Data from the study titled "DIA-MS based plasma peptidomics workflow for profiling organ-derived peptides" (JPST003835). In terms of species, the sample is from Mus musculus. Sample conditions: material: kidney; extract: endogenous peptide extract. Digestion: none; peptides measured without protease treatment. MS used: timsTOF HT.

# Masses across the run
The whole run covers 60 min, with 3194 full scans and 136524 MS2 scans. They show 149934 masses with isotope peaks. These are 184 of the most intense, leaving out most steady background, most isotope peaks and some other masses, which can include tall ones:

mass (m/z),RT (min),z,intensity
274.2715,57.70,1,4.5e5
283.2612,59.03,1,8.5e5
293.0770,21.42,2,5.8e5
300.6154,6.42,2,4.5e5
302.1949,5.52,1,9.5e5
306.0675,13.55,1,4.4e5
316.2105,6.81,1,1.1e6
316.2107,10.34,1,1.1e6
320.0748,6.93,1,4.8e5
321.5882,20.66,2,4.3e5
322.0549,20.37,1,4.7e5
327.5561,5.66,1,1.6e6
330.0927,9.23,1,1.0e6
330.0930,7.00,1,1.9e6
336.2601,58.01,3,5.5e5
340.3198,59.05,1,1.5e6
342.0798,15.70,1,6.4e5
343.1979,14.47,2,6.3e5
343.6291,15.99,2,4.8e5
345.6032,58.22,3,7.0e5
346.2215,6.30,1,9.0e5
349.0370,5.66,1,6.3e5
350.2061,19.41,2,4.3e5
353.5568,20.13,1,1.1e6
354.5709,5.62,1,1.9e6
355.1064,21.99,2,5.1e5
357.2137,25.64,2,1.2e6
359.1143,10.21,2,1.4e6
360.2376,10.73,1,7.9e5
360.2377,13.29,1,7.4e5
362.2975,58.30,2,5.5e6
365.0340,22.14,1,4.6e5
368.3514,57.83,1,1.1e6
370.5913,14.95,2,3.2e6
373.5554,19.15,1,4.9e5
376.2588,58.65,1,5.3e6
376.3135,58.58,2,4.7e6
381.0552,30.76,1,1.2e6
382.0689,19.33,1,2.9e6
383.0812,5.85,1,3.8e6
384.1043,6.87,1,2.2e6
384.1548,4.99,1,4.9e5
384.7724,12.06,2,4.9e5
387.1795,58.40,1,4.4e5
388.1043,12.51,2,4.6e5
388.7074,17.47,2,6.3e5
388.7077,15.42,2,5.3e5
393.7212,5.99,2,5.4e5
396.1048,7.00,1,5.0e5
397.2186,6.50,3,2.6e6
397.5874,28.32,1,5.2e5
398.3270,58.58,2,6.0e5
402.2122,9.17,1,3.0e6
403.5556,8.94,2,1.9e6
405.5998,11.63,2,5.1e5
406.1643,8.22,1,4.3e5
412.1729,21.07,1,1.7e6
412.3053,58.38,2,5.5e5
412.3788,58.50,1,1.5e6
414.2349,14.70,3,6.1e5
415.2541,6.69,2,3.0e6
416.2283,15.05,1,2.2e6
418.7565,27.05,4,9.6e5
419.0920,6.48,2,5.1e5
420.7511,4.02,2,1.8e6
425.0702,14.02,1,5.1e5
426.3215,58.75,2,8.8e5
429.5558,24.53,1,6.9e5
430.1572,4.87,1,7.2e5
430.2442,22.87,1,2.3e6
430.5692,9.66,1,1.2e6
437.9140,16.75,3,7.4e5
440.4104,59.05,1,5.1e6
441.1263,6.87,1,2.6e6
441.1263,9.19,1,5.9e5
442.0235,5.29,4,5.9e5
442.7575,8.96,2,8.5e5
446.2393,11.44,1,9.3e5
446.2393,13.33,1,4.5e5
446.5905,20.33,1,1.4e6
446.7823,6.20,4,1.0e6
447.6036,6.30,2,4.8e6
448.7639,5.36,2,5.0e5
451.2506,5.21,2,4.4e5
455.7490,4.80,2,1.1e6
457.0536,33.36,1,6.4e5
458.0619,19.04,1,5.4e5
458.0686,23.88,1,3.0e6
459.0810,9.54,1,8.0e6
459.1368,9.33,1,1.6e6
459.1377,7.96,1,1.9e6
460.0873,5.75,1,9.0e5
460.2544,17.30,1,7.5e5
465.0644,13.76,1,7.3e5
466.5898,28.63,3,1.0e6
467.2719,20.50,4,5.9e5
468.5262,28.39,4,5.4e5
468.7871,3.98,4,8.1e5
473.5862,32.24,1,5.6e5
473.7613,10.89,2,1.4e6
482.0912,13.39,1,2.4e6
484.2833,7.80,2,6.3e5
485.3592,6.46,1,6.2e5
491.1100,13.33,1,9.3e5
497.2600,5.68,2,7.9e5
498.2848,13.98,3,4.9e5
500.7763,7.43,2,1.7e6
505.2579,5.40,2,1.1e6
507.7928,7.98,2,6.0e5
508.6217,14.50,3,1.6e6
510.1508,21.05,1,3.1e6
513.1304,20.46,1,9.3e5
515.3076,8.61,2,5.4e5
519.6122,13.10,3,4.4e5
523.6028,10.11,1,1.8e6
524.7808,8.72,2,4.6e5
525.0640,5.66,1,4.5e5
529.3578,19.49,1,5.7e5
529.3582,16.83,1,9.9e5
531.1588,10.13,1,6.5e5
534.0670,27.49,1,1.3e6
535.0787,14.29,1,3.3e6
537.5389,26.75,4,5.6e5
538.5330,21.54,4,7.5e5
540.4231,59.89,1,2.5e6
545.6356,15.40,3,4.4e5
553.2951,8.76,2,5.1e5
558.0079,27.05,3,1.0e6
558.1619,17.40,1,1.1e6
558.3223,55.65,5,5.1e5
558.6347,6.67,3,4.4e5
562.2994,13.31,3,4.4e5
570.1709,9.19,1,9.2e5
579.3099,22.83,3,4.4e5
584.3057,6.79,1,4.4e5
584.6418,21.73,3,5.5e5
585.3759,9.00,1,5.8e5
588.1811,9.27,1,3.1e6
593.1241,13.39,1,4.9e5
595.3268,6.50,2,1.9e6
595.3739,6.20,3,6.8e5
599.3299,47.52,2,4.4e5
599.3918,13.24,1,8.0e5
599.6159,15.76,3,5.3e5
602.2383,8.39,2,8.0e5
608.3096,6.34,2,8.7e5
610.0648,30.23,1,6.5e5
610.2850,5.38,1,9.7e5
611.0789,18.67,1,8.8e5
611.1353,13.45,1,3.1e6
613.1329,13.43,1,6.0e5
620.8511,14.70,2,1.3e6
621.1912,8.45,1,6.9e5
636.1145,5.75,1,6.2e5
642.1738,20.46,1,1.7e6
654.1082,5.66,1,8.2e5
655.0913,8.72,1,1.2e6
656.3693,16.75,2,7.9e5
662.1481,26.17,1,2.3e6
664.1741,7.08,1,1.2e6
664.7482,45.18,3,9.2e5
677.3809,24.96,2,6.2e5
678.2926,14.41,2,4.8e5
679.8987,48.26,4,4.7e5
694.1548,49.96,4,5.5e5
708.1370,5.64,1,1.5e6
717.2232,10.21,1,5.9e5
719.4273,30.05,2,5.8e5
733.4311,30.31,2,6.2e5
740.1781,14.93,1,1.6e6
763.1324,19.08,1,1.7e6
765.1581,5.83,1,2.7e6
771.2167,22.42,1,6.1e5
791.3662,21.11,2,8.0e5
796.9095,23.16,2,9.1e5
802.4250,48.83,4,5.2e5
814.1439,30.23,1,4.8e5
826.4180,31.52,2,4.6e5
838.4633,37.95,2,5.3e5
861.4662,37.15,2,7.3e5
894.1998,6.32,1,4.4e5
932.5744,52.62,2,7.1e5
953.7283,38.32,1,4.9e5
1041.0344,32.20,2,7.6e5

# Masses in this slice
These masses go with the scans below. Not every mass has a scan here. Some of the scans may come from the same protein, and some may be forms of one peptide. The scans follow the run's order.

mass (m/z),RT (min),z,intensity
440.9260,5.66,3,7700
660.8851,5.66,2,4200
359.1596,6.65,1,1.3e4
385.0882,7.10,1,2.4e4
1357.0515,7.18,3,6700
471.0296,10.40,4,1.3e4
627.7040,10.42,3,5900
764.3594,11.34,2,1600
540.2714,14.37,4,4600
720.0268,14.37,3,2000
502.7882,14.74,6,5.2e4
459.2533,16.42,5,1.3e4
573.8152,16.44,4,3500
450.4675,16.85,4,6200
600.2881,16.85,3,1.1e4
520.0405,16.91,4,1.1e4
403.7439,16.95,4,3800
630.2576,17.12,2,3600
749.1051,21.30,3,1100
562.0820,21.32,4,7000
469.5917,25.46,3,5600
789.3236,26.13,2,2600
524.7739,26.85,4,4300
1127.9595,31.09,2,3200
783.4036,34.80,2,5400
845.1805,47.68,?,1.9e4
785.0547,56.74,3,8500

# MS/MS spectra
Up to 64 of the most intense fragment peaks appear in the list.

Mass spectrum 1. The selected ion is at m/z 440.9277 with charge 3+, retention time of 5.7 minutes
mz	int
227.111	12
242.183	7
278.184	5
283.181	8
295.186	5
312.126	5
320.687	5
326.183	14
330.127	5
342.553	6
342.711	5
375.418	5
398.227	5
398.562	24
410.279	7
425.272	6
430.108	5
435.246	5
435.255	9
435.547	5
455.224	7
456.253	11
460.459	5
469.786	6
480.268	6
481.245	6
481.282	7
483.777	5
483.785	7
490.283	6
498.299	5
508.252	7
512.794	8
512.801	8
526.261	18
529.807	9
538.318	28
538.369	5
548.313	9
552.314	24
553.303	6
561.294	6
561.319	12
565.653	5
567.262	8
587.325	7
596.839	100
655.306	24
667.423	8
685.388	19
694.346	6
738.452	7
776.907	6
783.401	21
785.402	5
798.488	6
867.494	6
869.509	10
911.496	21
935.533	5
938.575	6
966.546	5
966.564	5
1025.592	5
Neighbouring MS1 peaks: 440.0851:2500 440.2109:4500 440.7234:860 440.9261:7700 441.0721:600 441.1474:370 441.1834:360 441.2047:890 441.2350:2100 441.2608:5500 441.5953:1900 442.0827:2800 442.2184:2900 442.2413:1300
Annotation: {"227.111": "y(2)", "326.183": "y(3)", "330.127": "int EAE", "398.227": "y(11)(3+)", "410.279": "b(4)", "435.255": "precursor-17(3+)", "455.224": "y(4)", "456.253": "y(8)(2+)", "498.299": "b(9)(2+)", "508.252": "y(5)-18", "512.794": "y(9)(2+)", "526.261": "y(5)", "538.369": "b(5)", "548.313": "y(10)(2+)", "596.839": "y(11)(2+)", "655.306": "y(6)", "783.401": "y(7)", "911.496": "y(8)"}
Top candidate: KPAIKKEAEVHA
Chance of being right: 0.99
Lower-ranked matches: n/a
From: Carbonic anhydrase 12 (Ca12, Q8CI85)

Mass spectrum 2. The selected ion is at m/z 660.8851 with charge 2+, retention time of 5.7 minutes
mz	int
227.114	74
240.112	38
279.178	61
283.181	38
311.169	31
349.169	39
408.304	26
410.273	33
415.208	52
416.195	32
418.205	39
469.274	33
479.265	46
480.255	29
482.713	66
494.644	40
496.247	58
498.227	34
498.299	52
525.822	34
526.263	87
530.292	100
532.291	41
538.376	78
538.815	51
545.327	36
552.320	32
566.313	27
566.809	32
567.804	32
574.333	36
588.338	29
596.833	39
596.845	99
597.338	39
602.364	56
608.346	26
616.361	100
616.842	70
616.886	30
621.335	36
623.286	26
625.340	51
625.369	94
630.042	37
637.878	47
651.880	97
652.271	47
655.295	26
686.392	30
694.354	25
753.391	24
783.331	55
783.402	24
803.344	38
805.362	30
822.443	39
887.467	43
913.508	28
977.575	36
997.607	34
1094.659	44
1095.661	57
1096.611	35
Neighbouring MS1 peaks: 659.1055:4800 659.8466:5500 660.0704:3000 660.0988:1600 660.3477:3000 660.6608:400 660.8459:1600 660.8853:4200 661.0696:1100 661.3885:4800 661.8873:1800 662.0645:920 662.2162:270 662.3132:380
Same neutral mass as scan 1, at another charge and at about the same time. Shared peaks include scan 1's b(4), b(5), b(9)(2+), y(2), y(5), y(6), y(7) and y(11)(2+).
Annotation: {"227.114": "y(2)", "279.178": "b(3)-18", "410.273": "b(4)", "498.299": "b(9)(2+)", "526.263": "y(5)", "538.376": "b(5)", "596.833": "y(11)(2+)", "597.338": "y(11)(2+)+i", "616.361": "b(11)(2+)", "651.880": "precursor-18(2+)", "655.295": "y(6)", "783.402": "y(7)", "977.575": "b(9)-18", "1094.659": "b(10)", "1095.661": "b(10)+i"}
Top candidate: KPAIKKEAEVHA
Chance of being right: 0.99
Lower-ranked matches: n/a
From: Carbonic anhydrase 12 (Ca12, Q8CI85)

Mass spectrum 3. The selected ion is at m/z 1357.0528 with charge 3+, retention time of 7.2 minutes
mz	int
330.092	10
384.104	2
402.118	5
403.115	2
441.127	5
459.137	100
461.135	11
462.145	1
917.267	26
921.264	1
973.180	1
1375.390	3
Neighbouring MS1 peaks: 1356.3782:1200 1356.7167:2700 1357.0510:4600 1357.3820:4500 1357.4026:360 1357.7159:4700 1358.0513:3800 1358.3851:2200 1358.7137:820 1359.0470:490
Annotation: -
Top candidate: not identified

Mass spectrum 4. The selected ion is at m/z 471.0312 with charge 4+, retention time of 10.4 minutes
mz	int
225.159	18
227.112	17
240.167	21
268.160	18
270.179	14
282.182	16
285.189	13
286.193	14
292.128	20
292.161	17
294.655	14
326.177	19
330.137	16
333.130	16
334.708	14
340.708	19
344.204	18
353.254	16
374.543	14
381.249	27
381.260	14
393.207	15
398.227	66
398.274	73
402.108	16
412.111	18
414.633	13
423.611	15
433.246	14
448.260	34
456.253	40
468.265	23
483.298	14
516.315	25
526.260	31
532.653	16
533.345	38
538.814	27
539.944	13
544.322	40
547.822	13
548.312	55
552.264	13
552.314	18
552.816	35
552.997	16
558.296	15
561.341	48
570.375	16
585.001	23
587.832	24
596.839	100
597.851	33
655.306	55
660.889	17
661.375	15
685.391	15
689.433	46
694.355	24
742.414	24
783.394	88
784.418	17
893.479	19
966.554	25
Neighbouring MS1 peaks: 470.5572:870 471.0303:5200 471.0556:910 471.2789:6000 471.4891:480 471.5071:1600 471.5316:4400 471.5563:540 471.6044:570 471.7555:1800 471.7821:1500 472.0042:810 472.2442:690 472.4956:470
Compared with scan 1, the neutral mass is about 560.33 Da heavier. The peaks in common include scan 1's y(3), y(5), y(6), y(7), y(8)(2+), y(10)(2+), y(11)(2+) and y(11)(3+).
Annotation: {"227.112": "y(2)", "270.179": "int GVI", "282.182": "int PAI", "285.189": "b(3)", "326.177": "y(3)", "381.249": "b(4)-17", "398.227": "y(11)(3+)", "398.274": "b(4)", "433.246": "int GVIY", "456.253": "y(8)(2+)", "526.260": "y(5)", "533.345": "a(5)", "544.322": "b(5)-17", "548.312": "y(10)(2+)", "561.341": "b(5)", "585.001": "y(16)(3+)", "587.832": "y(11)-18(2+)", "596.839": "y(11)(2+)", "655.306": "y(6)", "660.889": "y(12)(2+)", "689.433": "b(6)", "742.414": "y(13)(2+)", "783.394": "y(7)", "893.479": "y(8)-18"}
Top candidate: KGVIYKPAIKKEAEVHA
Chance of being right: 0.99
Lower-ranked matches: n/a
From: Carbonic anhydrase 12 (Ca12, Q8CI85)

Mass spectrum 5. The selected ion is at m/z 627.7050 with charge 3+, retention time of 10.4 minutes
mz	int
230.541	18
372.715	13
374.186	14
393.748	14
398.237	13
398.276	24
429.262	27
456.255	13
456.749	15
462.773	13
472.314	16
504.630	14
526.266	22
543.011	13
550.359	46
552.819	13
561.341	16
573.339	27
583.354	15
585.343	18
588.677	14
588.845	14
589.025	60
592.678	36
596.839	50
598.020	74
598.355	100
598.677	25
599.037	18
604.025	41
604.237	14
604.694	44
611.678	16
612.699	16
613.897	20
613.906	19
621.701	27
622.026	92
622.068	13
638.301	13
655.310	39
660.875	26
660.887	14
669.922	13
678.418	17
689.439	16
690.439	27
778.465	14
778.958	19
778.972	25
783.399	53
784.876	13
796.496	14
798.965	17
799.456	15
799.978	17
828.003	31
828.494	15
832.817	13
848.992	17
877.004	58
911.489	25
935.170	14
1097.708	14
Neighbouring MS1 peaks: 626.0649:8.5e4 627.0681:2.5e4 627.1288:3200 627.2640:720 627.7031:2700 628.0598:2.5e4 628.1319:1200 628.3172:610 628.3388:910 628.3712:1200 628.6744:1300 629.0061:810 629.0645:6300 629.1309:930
Same neutral mass as scan 4, in a different charge state and at about the same time. Shared peaks include that scan's b(5), b(6), y(5), y(6), y(7), y(8)(2+), y(11)(2+) and y(12)(2+).
Annotation: {"393.748": "b(7)(2+)", "398.276": "b(4)", "429.262": "b(8)(2+)", "456.255": "y(8)(2+)", "526.266": "y(5)", "561.341": "b(5)", "596.839": "y(11)(2+)", "613.906": "b(11)(2+)", "621.701": "precursor-18(3+)", "622.026": "precursor-17(3+)", "655.310": "y(6)", "660.887": "y(12)(2+)", "669.922": "b(12)-17(2+)", "678.418": "b(12)(2+)", "689.439": "b(6)", "778.465": "b(14)(2+)", "778.972": "b(14)(2+)+i", "783.399": "y(7)", "798.965": "y(14)(2+)", "828.003": "b(15)(2+)", "877.004": "y(16)(2+)", "911.489": "y(8)"}
Top candidate: KGVIYKPAIKKEAEVHA
Chance of being right: 0.99
Lower-ranked matches: n/a
From: Carbonic anhydrase 12 (Ca12, Q8CI85)

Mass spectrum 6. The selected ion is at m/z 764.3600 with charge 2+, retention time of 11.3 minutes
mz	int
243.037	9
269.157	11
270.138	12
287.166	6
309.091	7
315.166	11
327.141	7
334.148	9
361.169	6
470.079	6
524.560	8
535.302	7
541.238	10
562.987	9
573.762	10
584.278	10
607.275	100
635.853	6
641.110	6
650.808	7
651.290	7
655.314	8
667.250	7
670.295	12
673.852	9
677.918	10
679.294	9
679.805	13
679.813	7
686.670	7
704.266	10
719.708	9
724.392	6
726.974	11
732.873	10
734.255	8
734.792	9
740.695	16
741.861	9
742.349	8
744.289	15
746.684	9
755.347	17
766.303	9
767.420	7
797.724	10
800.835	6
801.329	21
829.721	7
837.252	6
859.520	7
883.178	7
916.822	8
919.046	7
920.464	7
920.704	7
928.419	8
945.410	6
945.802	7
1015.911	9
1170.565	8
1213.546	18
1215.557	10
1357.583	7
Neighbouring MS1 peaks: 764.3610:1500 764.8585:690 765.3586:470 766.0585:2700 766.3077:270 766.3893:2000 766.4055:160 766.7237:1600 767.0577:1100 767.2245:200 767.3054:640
Annotation: {"315.166": "b(4)", "327.141": "y(3)", "584.278": "y(6)", "607.275": "y(13)(2+)", "655.314": "y(7)", "670.295": "y(15)-18(2+)", "679.294": "y(15)(2+)", "742.349": "y(8)", "755.347": "precursor-18(2+)", "928.419": "y(10)", "1213.546": "y(13)", "1357.583": "y(15)"}
Top candidate: GIGSPSTDASASAVHGN
Chance of being right: 0.90
Lower-ranked matches: n/a
From: Sorting nexin-17 (Snx17, Q8BVL3)

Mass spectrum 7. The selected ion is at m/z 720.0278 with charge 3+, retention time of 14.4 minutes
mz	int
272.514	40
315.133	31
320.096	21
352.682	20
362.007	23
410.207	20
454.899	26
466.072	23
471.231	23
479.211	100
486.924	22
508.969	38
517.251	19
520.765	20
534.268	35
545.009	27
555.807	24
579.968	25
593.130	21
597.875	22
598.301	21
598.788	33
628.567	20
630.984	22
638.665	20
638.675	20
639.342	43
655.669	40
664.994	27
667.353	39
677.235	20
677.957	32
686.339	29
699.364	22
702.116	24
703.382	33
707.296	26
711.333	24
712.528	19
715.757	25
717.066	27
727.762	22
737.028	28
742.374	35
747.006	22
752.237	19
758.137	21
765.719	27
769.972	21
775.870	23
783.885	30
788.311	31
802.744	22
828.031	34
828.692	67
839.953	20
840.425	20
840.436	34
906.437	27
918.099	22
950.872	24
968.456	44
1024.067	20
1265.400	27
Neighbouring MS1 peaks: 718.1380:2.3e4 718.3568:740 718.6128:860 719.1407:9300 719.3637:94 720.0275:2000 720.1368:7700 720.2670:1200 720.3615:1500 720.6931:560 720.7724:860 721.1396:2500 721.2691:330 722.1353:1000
Annotation: {"479.211": "y(4)", "534.268": "b(9)(2+)", "598.301": "b(10)(2+)", "638.675": "y(16)(3+)", "742.374": "y(13)-18(2+)", "783.885": "b(13)(2+)", "840.436": "b(14)(2+)", "968.456": "b(8)"}
Top candidate: [Acetyl]-SDKRQSSHVQSQRIPESF
Chance of being right: 0.90
Lower-ranked matches: n/a
From: Stomatin (Stom, P54116)

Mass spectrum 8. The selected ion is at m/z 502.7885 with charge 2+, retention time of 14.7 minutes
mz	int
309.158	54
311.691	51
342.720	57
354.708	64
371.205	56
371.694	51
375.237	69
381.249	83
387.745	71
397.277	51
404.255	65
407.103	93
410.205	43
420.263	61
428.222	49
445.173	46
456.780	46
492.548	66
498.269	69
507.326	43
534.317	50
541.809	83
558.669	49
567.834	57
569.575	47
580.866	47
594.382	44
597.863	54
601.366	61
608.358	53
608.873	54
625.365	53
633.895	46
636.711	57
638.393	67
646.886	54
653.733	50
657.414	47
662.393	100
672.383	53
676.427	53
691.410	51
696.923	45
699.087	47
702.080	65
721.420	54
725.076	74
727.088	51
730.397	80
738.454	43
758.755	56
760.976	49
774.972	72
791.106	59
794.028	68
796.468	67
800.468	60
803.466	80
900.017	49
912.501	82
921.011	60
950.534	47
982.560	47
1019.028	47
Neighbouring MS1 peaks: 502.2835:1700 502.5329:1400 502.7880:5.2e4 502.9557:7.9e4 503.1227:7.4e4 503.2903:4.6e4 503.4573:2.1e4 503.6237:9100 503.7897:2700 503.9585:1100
Annotation: -
Top candidate: no confident match

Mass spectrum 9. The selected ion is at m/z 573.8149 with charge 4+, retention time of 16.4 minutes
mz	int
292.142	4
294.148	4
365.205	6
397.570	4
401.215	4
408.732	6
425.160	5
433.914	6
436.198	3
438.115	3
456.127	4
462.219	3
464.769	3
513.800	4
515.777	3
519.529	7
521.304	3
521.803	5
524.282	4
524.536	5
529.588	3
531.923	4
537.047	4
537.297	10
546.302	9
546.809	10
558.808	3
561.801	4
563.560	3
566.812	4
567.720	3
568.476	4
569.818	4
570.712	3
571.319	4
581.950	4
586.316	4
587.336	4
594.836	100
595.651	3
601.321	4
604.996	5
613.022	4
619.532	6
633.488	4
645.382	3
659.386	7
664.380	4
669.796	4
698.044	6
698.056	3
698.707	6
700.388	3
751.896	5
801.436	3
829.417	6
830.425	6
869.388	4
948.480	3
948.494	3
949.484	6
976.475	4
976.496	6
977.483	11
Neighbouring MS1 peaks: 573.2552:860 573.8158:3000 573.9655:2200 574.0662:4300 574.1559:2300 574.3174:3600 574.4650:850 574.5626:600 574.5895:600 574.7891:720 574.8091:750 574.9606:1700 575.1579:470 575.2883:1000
Annotation: {"401.215": "b(12)(3+)", "408.732": "y(7)(2+)", "537.297": "y(9)-18(2+)", "546.302": "y(9)(2+)", "546.809": "y(9)(2+)+i", "586.316": "y(10)-17(2+)", "594.836": "y(10)(2+)", "601.321": "b(12)(2+)", "698.044": "y(19)(3+)", "829.417": "b(9)", "830.425": "b(9)+i", "948.494": "a(10)", "976.475": "b(10)"}
Top candidate: SLPRGSSSGFKPFKSGPPRRF
Chance of being right: 0.90
Lower-ranked matches: n/a
From: SAFB-like transcription modulator (Sltm, Q8CH25)

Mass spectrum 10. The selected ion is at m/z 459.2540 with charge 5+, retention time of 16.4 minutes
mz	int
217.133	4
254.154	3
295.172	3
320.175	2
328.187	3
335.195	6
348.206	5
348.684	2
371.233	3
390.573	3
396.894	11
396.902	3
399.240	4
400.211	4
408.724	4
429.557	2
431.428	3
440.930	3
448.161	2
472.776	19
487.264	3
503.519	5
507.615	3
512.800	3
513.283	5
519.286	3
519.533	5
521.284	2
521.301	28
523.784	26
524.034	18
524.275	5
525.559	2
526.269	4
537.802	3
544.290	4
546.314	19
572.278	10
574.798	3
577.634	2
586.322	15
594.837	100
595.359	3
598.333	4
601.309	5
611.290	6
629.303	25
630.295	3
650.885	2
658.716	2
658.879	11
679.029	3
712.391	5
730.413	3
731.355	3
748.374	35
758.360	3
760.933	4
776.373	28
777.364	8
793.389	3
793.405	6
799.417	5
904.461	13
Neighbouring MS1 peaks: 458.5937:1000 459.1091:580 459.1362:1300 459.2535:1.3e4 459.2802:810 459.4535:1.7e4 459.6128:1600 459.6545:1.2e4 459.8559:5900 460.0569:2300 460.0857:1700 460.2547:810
Same neutral mass as scan 9, in a different charge state and at about the same time. Shared peaks include that scan's b(12)(2+), y(7)(2+), y(9)(2+) and y(10)(2+).
Annotation: {"328.187": "y(5)-17(2+)", "396.894": "y(10)(3+)", "400.211": "y(7)-17(2+)", "408.724": "y(7)(2+)", "472.776": "y(8)(2+)", "507.615": "y(13)(3+)", "537.802": "y(9)-17(2+)", "544.290": "b(11)-17(2+)", "546.314": "y(9)(2+)", "572.278": "int PRGSSS", "586.322": "y(10)-17(2+)", "594.837": "y(10)(2+)", "598.333": "b(6)", "601.309": "b(12)(2+)", "658.879": "y(11)(2+)", "712.391": "y(6)-17", "760.933": "y(13)(2+)", "799.417": "y(7)-17"}
Top candidate: SLPRGSSSGFKPFKSGPPRRF
Chance of being right: 0.90
Lower-ranked matches: n/a
From: SAFB-like transcription modulator (Sltm, Q8CH25)

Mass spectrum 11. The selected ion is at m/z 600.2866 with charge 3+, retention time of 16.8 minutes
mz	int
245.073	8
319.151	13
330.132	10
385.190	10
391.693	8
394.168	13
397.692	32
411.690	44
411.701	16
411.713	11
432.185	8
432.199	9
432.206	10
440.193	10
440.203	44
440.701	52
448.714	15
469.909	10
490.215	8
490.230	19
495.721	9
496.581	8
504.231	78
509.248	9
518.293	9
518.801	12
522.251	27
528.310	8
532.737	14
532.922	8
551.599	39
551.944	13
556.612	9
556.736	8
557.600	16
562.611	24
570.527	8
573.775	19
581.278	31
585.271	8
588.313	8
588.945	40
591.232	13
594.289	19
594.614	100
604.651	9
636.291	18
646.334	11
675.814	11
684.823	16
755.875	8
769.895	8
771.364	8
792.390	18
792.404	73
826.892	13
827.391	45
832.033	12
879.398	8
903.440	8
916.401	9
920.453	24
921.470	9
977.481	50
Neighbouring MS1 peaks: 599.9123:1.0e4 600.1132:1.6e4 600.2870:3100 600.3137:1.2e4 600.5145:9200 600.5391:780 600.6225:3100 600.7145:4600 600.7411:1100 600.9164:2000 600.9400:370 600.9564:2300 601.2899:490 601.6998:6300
Annotation: {"245.073": "y(2)-17", "385.190": "b(5)", "411.690": "b(8)(2+)", "432.206": "y(4)", "440.203": "b(9)(2+)", "495.721": "b(10)-17(2+)", "504.231": "b(10)(2+)", "522.251": "b(6)", "532.737": "b(11)(2+)", "573.775": "y(10)-17(2+)", "581.278": "y(16)(3+)", "588.313": "y(5)", "594.289": "precursor-18(3+)", "594.614": "precursor-17(3+)", "636.291": "b(7)", "675.814": "b(13)-17(2+)", "792.404": "y(7)", "826.892": "b(16)(2+)", "879.398": "b(9)", "903.440": "y(8)-17", "920.453": "y(8)", "977.481": "y(9)"}
Top candidate: GGGGRHNWGQGFRLGDQ
Chance of being right: 0.99
Lower-ranked matches: n/a
From: Derlin-1 (Derl1, Q99J56)

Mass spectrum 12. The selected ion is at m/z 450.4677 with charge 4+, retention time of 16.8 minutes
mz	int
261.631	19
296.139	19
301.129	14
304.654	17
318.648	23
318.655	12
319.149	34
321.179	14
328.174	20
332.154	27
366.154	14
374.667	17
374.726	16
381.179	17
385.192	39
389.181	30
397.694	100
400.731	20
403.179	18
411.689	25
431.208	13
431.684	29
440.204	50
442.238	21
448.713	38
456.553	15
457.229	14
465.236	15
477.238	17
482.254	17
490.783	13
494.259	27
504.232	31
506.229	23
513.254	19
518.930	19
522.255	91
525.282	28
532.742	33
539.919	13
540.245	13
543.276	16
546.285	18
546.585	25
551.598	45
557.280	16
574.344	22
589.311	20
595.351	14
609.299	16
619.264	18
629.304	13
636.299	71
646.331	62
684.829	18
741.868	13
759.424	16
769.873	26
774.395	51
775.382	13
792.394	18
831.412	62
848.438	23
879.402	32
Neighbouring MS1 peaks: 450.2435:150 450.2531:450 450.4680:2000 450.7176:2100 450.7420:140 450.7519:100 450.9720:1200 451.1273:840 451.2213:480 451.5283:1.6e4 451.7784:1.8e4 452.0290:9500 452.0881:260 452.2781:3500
Same neutral mass as scan 11, in a different charge state and at about the same time. Shared peaks include that scan's b(6), b(7), b(8)(2+), b(9), b(9)(2+), b(10)(2+), b(11)(2+) and y(7).
Annotation: {"261.631": "b(6)(2+)", "318.655": "b(7)(2+)", "328.174": "int GGGR", "385.192": "b(5)", "403.179": "b(8)-17(2+)", "411.689": "b(8)(2+)", "431.684": "b(9)-17(2+)", "440.204": "b(9)(2+)", "442.238": "int RLGD", "456.553": "b(13)(3+)", "465.236": "int GRHN", "494.259": "a(6)", "504.232": "b(10)(2+)", "513.254": "b(15)(3+)", "522.255": "b(6)", "532.742": "b(11)(2+)", "543.276": "y(14)(3+)", "551.598": "b(16)(3+)", "619.264": "b(7)-17", "636.299": "b(7)", "774.395": "y(7)-18", "775.382": "y(7)-17", "792.394": "y(7)", "879.402": "b(9)"}
Top candidate: GGGGRHNWGQGFRLGDQ
Chance of being right: 0.99
Lower-ranked matches: n/a
From: Derlin-1 (Derl1, Q99J56)

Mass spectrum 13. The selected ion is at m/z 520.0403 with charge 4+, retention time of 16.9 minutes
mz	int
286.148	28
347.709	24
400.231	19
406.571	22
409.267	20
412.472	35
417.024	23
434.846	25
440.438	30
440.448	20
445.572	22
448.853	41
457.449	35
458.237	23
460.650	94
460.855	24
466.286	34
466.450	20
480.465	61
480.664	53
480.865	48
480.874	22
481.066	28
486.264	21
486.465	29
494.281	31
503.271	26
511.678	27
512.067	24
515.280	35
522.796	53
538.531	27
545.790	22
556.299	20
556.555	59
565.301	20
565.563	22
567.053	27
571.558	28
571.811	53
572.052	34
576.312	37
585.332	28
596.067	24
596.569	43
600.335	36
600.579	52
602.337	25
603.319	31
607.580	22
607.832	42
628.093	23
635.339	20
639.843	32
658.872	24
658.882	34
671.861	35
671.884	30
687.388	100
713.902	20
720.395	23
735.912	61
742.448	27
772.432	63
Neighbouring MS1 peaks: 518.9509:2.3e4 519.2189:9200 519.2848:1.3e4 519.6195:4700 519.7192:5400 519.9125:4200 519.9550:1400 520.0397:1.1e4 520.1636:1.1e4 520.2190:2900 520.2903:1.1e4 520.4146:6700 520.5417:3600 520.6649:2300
Annotation: -
Top candidate: none found

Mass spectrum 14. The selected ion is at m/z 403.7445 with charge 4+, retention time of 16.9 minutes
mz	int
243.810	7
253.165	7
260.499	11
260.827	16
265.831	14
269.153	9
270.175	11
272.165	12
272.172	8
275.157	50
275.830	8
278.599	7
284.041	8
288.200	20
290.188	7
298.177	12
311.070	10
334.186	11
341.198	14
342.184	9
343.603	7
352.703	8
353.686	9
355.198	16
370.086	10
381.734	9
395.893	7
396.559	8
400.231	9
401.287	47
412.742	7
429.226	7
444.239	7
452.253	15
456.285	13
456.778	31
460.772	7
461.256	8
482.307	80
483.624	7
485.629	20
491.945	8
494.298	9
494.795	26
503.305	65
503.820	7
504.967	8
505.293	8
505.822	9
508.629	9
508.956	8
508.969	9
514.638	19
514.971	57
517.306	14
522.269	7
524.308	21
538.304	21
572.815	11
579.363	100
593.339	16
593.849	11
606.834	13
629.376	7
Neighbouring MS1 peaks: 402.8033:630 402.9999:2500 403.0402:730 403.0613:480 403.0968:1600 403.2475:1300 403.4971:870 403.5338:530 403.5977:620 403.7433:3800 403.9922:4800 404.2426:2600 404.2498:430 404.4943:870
Annotation: {"272.172": "y(2)", "275.157": "b(7)(3+)", "290.188": "y(5)(2+)", "355.198": "b(6)-17(2+)", "452.253": "b(8)-17(2+)", "482.307": "y(4)", "517.306": "b(9)(2+)", "579.363": "y(5)"}
Top candidate: RRERGAPPLPPIPR
Chance of being right: 0.90
Lower-ranked matches: n/a
From: WAS/WASL-interacting protein family member 1 (Wipf1, Q8K1I7)

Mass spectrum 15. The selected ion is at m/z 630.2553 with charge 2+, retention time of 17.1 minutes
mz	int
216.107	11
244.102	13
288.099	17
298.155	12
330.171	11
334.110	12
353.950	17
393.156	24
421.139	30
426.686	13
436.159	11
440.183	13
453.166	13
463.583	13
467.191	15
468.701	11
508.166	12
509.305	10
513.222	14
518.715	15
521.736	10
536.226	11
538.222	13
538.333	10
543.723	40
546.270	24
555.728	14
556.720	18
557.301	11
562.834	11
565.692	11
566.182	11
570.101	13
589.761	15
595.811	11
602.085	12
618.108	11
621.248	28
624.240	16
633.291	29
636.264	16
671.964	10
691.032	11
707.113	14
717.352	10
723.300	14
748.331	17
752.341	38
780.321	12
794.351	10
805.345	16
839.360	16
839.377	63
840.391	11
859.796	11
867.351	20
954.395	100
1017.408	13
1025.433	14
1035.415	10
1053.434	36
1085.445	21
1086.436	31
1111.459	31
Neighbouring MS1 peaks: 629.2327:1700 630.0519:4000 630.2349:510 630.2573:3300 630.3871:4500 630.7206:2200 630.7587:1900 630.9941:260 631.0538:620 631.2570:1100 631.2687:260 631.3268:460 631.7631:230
Annotation: {"288.099": "b(3)-18", "393.156": "y(3)", "421.139": "b(4)", "468.701": "y(9)-18(2+)", "508.166": "b(5)", "518.715": "b(10)-17(2+)", "555.728": "b(11)(2+)", "621.248": "precursor-18(2+)", "624.240": "y(6)", "636.264": "b(6)", "723.300": "b(7)", "752.341": "y(7)", "839.360": "a(9)", "839.377": "y(8)", "867.351": "b(9)", "954.395": "y(9)", "1025.433": "a(10)", "1035.415": "b(10)-18", "1053.434": "b(10)", "1085.445": "y(10)"}
Top candidate: SSMDSKSSGWGM
Chance of being right: 0.98
Lower-ranked matches: n/a
From: TAR DNA-binding protein 43 (Tardbp, Q921F2)

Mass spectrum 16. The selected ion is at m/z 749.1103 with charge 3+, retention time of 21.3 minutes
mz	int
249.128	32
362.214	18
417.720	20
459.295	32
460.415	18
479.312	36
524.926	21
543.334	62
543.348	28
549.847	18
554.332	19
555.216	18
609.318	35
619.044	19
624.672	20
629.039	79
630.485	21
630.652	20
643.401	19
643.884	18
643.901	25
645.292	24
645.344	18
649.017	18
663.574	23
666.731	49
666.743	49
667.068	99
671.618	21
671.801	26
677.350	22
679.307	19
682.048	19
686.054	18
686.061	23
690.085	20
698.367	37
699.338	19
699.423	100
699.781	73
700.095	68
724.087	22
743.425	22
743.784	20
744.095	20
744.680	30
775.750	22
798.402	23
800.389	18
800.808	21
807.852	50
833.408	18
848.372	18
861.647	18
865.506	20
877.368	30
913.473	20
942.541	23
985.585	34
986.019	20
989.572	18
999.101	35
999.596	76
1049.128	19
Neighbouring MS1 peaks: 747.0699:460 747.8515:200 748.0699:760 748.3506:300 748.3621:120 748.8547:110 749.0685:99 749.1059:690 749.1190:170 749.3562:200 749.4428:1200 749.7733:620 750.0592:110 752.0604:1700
Annotation: {"249.128": "y(2)", "362.214": "y(3)", "543.334": "b(10)(2+)", "643.401": "b(12)(2+)", "643.901": "b(12)(2+)+i", "645.344": "y(11)(2+)", "743.425": "precursor-17(3+)", "942.541": "b(17)(2+)", "999.101": "b(18)(2+)", "999.596": "b(18)(2+)+i"}
Top candidate: AAKKTKKSLESINSRLQLVM
Chance of being right: 0.90
Lower-ranked matches: n/a
From: Large ribosomal subunit protein eL30 (Rpl30, P62889)

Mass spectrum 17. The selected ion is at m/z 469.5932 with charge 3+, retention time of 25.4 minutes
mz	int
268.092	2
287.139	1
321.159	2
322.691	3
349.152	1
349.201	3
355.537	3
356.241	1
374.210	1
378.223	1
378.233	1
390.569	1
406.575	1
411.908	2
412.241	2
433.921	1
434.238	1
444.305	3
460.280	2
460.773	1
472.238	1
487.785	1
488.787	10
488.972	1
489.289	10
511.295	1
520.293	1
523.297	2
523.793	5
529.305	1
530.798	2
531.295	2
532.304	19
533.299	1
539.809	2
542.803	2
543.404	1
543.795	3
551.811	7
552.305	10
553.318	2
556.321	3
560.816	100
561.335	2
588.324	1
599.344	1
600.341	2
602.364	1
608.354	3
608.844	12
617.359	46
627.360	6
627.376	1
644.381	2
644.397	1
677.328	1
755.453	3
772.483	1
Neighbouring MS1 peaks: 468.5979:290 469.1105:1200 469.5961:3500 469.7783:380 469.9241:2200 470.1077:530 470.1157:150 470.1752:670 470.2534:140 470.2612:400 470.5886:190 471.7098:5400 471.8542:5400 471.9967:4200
Annotation: {"287.139": "b(2)", "322.691": "y(5)(2+)", "349.152": "int GSGF", "374.210": "y(10)(3+)", "378.233": "y(6)-17(2+)", "411.908": "y(11)(3+)", "412.241": "y(11)(3+)+i", "444.305": "y(3)", "460.280": "y(7)(2+)", "488.787": "y(8)(2+)", "489.289": "y(8)(2+)+i", "523.297": "y(9)-18(2+)", "523.793": "y(9)-17(2+)", "532.304": "y(9)(2+)", "551.811": "y(10)-18(2+)", "552.305": "y(10)-17(2+)", "556.321": "y(4)-17", "560.816": "y(10)(2+)", "608.354": "y(11)-18(2+)", "608.844": "y(11)-17(2+)", "617.359": "y(11)(2+)", "627.360": "y(5)-17", "644.381": "y(5)", "755.453": "y(6)-17", "772.483": "y(6)"}
Top candidate: [Acetyl]-MLGSGFKAERLR
Chance of being right: 0.99
Lower-ranked matches: n/a
From: IST1 homolog (Ist1, Q9CX00)

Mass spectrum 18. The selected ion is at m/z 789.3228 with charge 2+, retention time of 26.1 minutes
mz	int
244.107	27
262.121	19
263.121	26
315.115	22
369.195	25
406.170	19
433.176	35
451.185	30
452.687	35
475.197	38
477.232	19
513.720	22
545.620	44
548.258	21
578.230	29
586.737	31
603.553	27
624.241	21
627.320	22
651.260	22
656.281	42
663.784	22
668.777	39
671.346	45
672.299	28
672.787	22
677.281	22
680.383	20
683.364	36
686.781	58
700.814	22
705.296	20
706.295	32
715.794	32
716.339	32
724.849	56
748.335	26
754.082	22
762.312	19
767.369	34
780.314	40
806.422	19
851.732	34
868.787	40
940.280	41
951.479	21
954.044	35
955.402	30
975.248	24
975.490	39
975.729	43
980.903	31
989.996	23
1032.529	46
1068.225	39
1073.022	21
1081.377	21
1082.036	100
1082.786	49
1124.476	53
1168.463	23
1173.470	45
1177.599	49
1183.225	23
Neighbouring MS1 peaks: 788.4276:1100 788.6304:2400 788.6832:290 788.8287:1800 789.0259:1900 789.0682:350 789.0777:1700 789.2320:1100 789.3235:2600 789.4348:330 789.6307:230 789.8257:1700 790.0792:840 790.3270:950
Annotation: {"244.107": "b(3)-18", "262.121": "b(3)", "406.170": "b(5)", "475.197": "b(6)-18", "578.230": "y(11)-17(2+)", "586.737": "y(11)(2+)", "624.241": "b(7)", "677.281": "b(14)-18(2+)", "706.295": "b(15)-17(2+)", "780.314": "precursor-18(2+)", "1168.463": "b(13)-17"}
Top candidate: GGFGSSMDSKSSGWGM
Chance of being right: 0.60
Lower-ranked matches: something unlisted, probability 0.40
From: TAR DNA-binding protein 43 (Tardbp, Q921F2), if the peptide is right

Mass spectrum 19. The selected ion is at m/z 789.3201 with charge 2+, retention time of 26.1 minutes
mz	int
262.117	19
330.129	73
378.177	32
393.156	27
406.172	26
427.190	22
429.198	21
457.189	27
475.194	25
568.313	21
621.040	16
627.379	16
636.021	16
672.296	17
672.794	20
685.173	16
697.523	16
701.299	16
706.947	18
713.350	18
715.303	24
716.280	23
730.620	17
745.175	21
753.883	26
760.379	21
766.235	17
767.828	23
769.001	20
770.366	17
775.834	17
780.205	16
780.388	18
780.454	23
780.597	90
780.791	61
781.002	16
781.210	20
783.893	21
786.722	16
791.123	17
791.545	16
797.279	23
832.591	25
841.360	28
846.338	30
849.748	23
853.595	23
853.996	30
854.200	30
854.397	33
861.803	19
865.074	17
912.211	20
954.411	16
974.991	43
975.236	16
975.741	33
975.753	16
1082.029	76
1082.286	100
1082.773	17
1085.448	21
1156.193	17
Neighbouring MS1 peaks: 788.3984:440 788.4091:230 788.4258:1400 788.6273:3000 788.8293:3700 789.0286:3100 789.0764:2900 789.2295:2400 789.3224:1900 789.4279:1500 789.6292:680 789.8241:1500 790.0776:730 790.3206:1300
Against scan 15, this peptide measures about 318.13 Da heavier. Shared peaks include that scan's y(3) and y(10). Shifted by that mass: scan 15's b(6) to 954.411 (b(10) here).
Annotation: {"262.117": "b(3)", "378.177": "a(5)", "393.156": "y(3)", "406.172": "b(5)", "475.194": "b(6)-18", "954.411": "b(10)", "1085.448": "y(10)"}
Top candidate: GGFGSSMDSKSSGWGM
Chance of being right: 0.90
Lower-ranked matches: n/a
From: TAR DNA-binding protein 43 (Tardbp, Q921F2)

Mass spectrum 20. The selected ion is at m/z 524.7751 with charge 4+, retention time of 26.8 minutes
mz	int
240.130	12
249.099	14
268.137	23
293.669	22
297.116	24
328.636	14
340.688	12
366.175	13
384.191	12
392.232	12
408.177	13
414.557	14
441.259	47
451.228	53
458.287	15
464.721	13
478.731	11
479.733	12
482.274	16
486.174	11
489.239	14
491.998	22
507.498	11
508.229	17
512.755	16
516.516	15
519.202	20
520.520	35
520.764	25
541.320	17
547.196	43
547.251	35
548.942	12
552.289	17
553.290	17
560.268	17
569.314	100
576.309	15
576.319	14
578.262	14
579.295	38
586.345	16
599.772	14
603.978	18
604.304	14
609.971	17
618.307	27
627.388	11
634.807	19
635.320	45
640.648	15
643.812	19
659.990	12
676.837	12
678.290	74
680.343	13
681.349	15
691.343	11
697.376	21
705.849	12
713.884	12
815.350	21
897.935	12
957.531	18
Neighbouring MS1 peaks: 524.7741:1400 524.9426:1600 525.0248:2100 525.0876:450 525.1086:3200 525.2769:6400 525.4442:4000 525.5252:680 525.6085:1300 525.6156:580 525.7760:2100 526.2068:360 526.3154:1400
Annotation: {"268.137": "b(2)-17", "366.175": "y(3)-18", "384.191": "y(3)", "408.177": "y(6)(2+)", "441.259": "b(4)", "464.721": "y(7)(2+)", "520.520": "precursor-17(4+)", "541.320": "a(5)", "547.196": "int HMYD", "547.251": "y(4)", "552.289": "b(5)-17", "569.314": "b(5)", "576.309": "b(10)-17(2+)", "579.295": "y(9)(2+)", "609.971": "b(15)(3+)", "634.807": "y(10)-18(2+)", "643.812": "y(10)(2+)", "678.290": "y(5)", "680.343": "b(6)-17", "691.343": "y(11)-18(2+)", "697.376": "b(6)", "815.350": "y(6)", "897.935": "y(15)-17(2+)"}
Top candidate: QRVGQQLEKTLHMYDHL
Chance of being right: 0.99
Lower-ranked matches: n/a
From: Sorting nexin-33 (Snx33, Q4VAA7)

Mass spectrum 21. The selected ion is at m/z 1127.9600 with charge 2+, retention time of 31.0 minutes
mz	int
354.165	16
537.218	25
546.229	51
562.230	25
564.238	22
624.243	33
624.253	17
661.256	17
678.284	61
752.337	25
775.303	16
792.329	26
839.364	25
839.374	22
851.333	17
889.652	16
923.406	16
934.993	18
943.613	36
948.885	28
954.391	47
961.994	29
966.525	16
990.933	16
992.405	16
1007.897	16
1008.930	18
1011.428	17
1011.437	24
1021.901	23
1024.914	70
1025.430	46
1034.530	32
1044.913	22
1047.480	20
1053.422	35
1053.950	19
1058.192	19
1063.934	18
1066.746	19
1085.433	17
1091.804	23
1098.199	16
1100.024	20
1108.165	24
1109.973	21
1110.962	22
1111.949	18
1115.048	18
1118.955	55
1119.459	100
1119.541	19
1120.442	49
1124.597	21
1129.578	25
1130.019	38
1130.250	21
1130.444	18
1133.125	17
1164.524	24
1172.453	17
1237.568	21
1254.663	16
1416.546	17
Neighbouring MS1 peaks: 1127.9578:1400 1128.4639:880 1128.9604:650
Compared with scan 15, the neutral mass is about 995.41 Da heavier. Recurring here: that scan's y(6), y(7), y(8), y(9) and y(10). Moved by the same mass, divided by the ion's charge: scan 15's b(4) to 1416.546 (b(16) here), b(11)(2+) to 1053.422 (b(23)(2+) here).
Annotation: {"537.218": "y(5)", "546.229": "b(7)-18", "564.238": "b(7)", "624.243": "y(6)", "661.256": "b(8)-17", "678.284": "b(8)", "752.337": "y(7)", "775.303": "b(10)-17", "792.329": "b(10)", "839.374": "y(8)", "851.333": "b(19)-17(2+)", "954.391": "y(9)", "1011.428": "y(21)-18(2+)", "1024.914": "b(22)(2+)", "1044.913": "b(23)-17(2+)", "1053.422": "b(23)(2+)", "1063.934": "y(22)(2+)", "1085.433": "y(10)", "1118.955": "precursor-18(2+)", "1119.459": "precursor-17(2+)", "1172.453": "y(11)", "1416.546": "b(16)"}
Top candidate: AGSGSGFNGGFGSSMDSKSSGWGM
Chance of being right: 0.99
Lower-ranked matches: n/a
From: TAR DNA-binding protein 43 (Tardbp, Q921F2)

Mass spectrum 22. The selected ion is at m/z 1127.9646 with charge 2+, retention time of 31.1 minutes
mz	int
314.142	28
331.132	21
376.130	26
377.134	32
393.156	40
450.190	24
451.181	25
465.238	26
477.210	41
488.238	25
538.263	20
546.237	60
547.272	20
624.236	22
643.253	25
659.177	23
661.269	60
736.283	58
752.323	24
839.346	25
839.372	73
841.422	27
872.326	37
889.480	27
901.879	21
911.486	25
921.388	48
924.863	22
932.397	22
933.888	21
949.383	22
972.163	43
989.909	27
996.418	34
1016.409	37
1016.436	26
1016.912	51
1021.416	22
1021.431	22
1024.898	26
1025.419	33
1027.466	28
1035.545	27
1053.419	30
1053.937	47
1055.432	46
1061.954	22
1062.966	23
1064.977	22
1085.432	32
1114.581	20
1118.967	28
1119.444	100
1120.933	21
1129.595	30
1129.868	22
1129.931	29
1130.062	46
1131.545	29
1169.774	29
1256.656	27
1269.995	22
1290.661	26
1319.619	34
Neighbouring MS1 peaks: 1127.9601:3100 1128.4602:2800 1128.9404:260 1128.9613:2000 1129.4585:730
Same precursor as scan 21 and at about the same time. The peaks in common include that scan's b(22)(2+), b(23)(2+), y(6), y(7), y(8) and y(10).
Annotation: {"393.156": "y(3)", "546.237": "b(7)-18", "624.236": "y(6)", "661.269": "b(8)-17", "752.323": "y(7)", "839.372": "y(8)", "921.388": "b(11)-18", "996.418": "b(12)", "1016.409": "b(22)-17(2+)", "1016.912": "b(22)-17(2+)+i", "1024.898": "b(22)(2+)", "1053.419": "b(23)(2+)", "1055.432": "y(22)-17(2+)", "1085.432": "y(10)", "1118.967": "precursor-18(2+)", "1119.444": "precursor-17(2+)"}
Top candidate: AGSGSGFNGGFGSSMDSKSSGWGM
Chance of being right: 0.90
Lower-ranked matches: n/a
From: TAR DNA-binding protein 43 (Tardbp, Q921F2)

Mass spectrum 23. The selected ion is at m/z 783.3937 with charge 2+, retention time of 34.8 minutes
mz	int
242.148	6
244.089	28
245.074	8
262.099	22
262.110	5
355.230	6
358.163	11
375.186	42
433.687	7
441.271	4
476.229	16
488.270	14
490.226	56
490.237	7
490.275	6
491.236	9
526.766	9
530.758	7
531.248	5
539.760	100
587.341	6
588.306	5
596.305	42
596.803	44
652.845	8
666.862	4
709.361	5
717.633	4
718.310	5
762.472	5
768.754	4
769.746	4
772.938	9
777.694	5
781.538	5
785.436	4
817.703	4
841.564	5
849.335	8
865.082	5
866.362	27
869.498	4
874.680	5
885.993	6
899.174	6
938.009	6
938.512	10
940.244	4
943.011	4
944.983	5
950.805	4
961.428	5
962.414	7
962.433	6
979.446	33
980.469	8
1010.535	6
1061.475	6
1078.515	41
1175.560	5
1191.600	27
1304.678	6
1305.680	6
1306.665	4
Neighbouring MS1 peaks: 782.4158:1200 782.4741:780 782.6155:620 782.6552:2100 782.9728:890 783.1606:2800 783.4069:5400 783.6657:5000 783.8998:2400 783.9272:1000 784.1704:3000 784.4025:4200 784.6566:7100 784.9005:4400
Annotation: {"242.148": "int LQ", "245.074": "y(2)-17", "262.099": "y(2)", "358.163": "y(3)-17", "375.186": "y(3)", "433.687": "b(8)(2+)", "441.271": "int DIVL", "488.270": "y(4)", "490.226": "b(9)(2+)", "530.758": "b(10)-18(2+)", "531.248": "b(10)-17(2+)", "539.760": "b(10)(2+)", "587.341": "y(5)", "596.305": "b(11)(2+)", "596.803": "b(11)(2+)+i", "652.845": "b(12)(2+)", "849.335": "b(8)-17", "866.362": "b(8)", "961.428": "b(9)-18", "962.414": "b(9)-17", "962.433": "b(9)-18+i", "979.446": "b(9)", "1078.515": "b(10)", "1191.600": "b(11)", "1304.678": "b(12)", "1305.680": "b(12)+i"}
Top candidate: QGVHDDVDIVLLQD
Chance of being right: 0.90
Lower-ranked matches: n/a
From: Costars family protein ABRACL (Abracl, Q4KML4)

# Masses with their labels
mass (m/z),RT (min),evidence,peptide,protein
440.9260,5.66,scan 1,KPAIKKEAEVHA,Ca12
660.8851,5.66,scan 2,KPAIKKEAEVHA,Ca12
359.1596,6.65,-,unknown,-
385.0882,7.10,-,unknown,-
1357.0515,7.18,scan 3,unknown,-
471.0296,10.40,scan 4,KGVIYKPAIKKEAEVHA,Ca12
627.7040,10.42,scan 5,KGVIYKPAIKKEAEVHA,Ca12
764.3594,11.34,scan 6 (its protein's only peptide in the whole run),GIGSPSTDASASAVHGN,Snx17 (rests on one peptide)
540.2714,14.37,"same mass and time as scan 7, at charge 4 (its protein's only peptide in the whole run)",[Acetyl]-SDKRQSSHVQSQRIPESF,Stom (rests on one peptide)
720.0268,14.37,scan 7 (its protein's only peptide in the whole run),[Acetyl]-SDKRQSSHVQSQRIPESF,Stom (rests on one peptide)
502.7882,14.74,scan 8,unknown,-
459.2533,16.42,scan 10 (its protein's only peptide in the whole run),SLPRGSSSGFKPFKSGPPRRF,Sltm (rests on one peptide)
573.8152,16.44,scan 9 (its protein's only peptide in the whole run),SLPRGSSSGFKPFKSGPPRRF,Sltm (rests on one peptide)
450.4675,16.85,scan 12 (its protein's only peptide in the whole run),GGGGRHNWGQGFRLGDQ,Derl1 (rests on one peptide)
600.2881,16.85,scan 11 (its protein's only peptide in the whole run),GGGGRHNWGQGFRLGDQ,Derl1 (rests on one peptide)
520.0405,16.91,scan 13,unknown,-
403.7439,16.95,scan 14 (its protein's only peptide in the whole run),RRERGAPPLPPIPR,Wipf1 (rests on one peptide)
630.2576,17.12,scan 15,SSMDSKSSGWGM,Tardbp
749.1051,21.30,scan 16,AAKKTKKSLESINSRLQLVM,Rpl30
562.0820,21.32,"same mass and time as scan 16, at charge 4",AAKKTKKSLESINSRLQLVM,Rpl30
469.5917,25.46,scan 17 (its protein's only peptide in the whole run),[Acetyl]-MLGSGFKAERLR,Ist1 (rests on one peptide)
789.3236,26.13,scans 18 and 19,GGFGSSMDSKSSGWGM,Tardbp
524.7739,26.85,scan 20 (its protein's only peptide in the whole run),QRVGQQLEKTLHMYDHL,Snx33 (rests on one peptide)
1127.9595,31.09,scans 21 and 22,AGSGSGFNGGFGSSMDSKSSGWGM,Tardbp
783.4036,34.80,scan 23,QGVHDDVDIVLLQD,Abracl
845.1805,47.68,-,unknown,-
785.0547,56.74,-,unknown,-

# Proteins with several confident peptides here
- Scans 1, 2, 4 and 5: 2 peptides of Carbonic anhydrase 12 (Ca12, Q8CI85). These scans cover residues 338-354 of its 354 residues.
- Scans 15, 19, 21 and 22: 3 peptides of TAR DNA-binding protein 43 (Tardbp, Q921F2). These scans cover residues 391-414 of its 414 residues. Scan 18 may belong here too.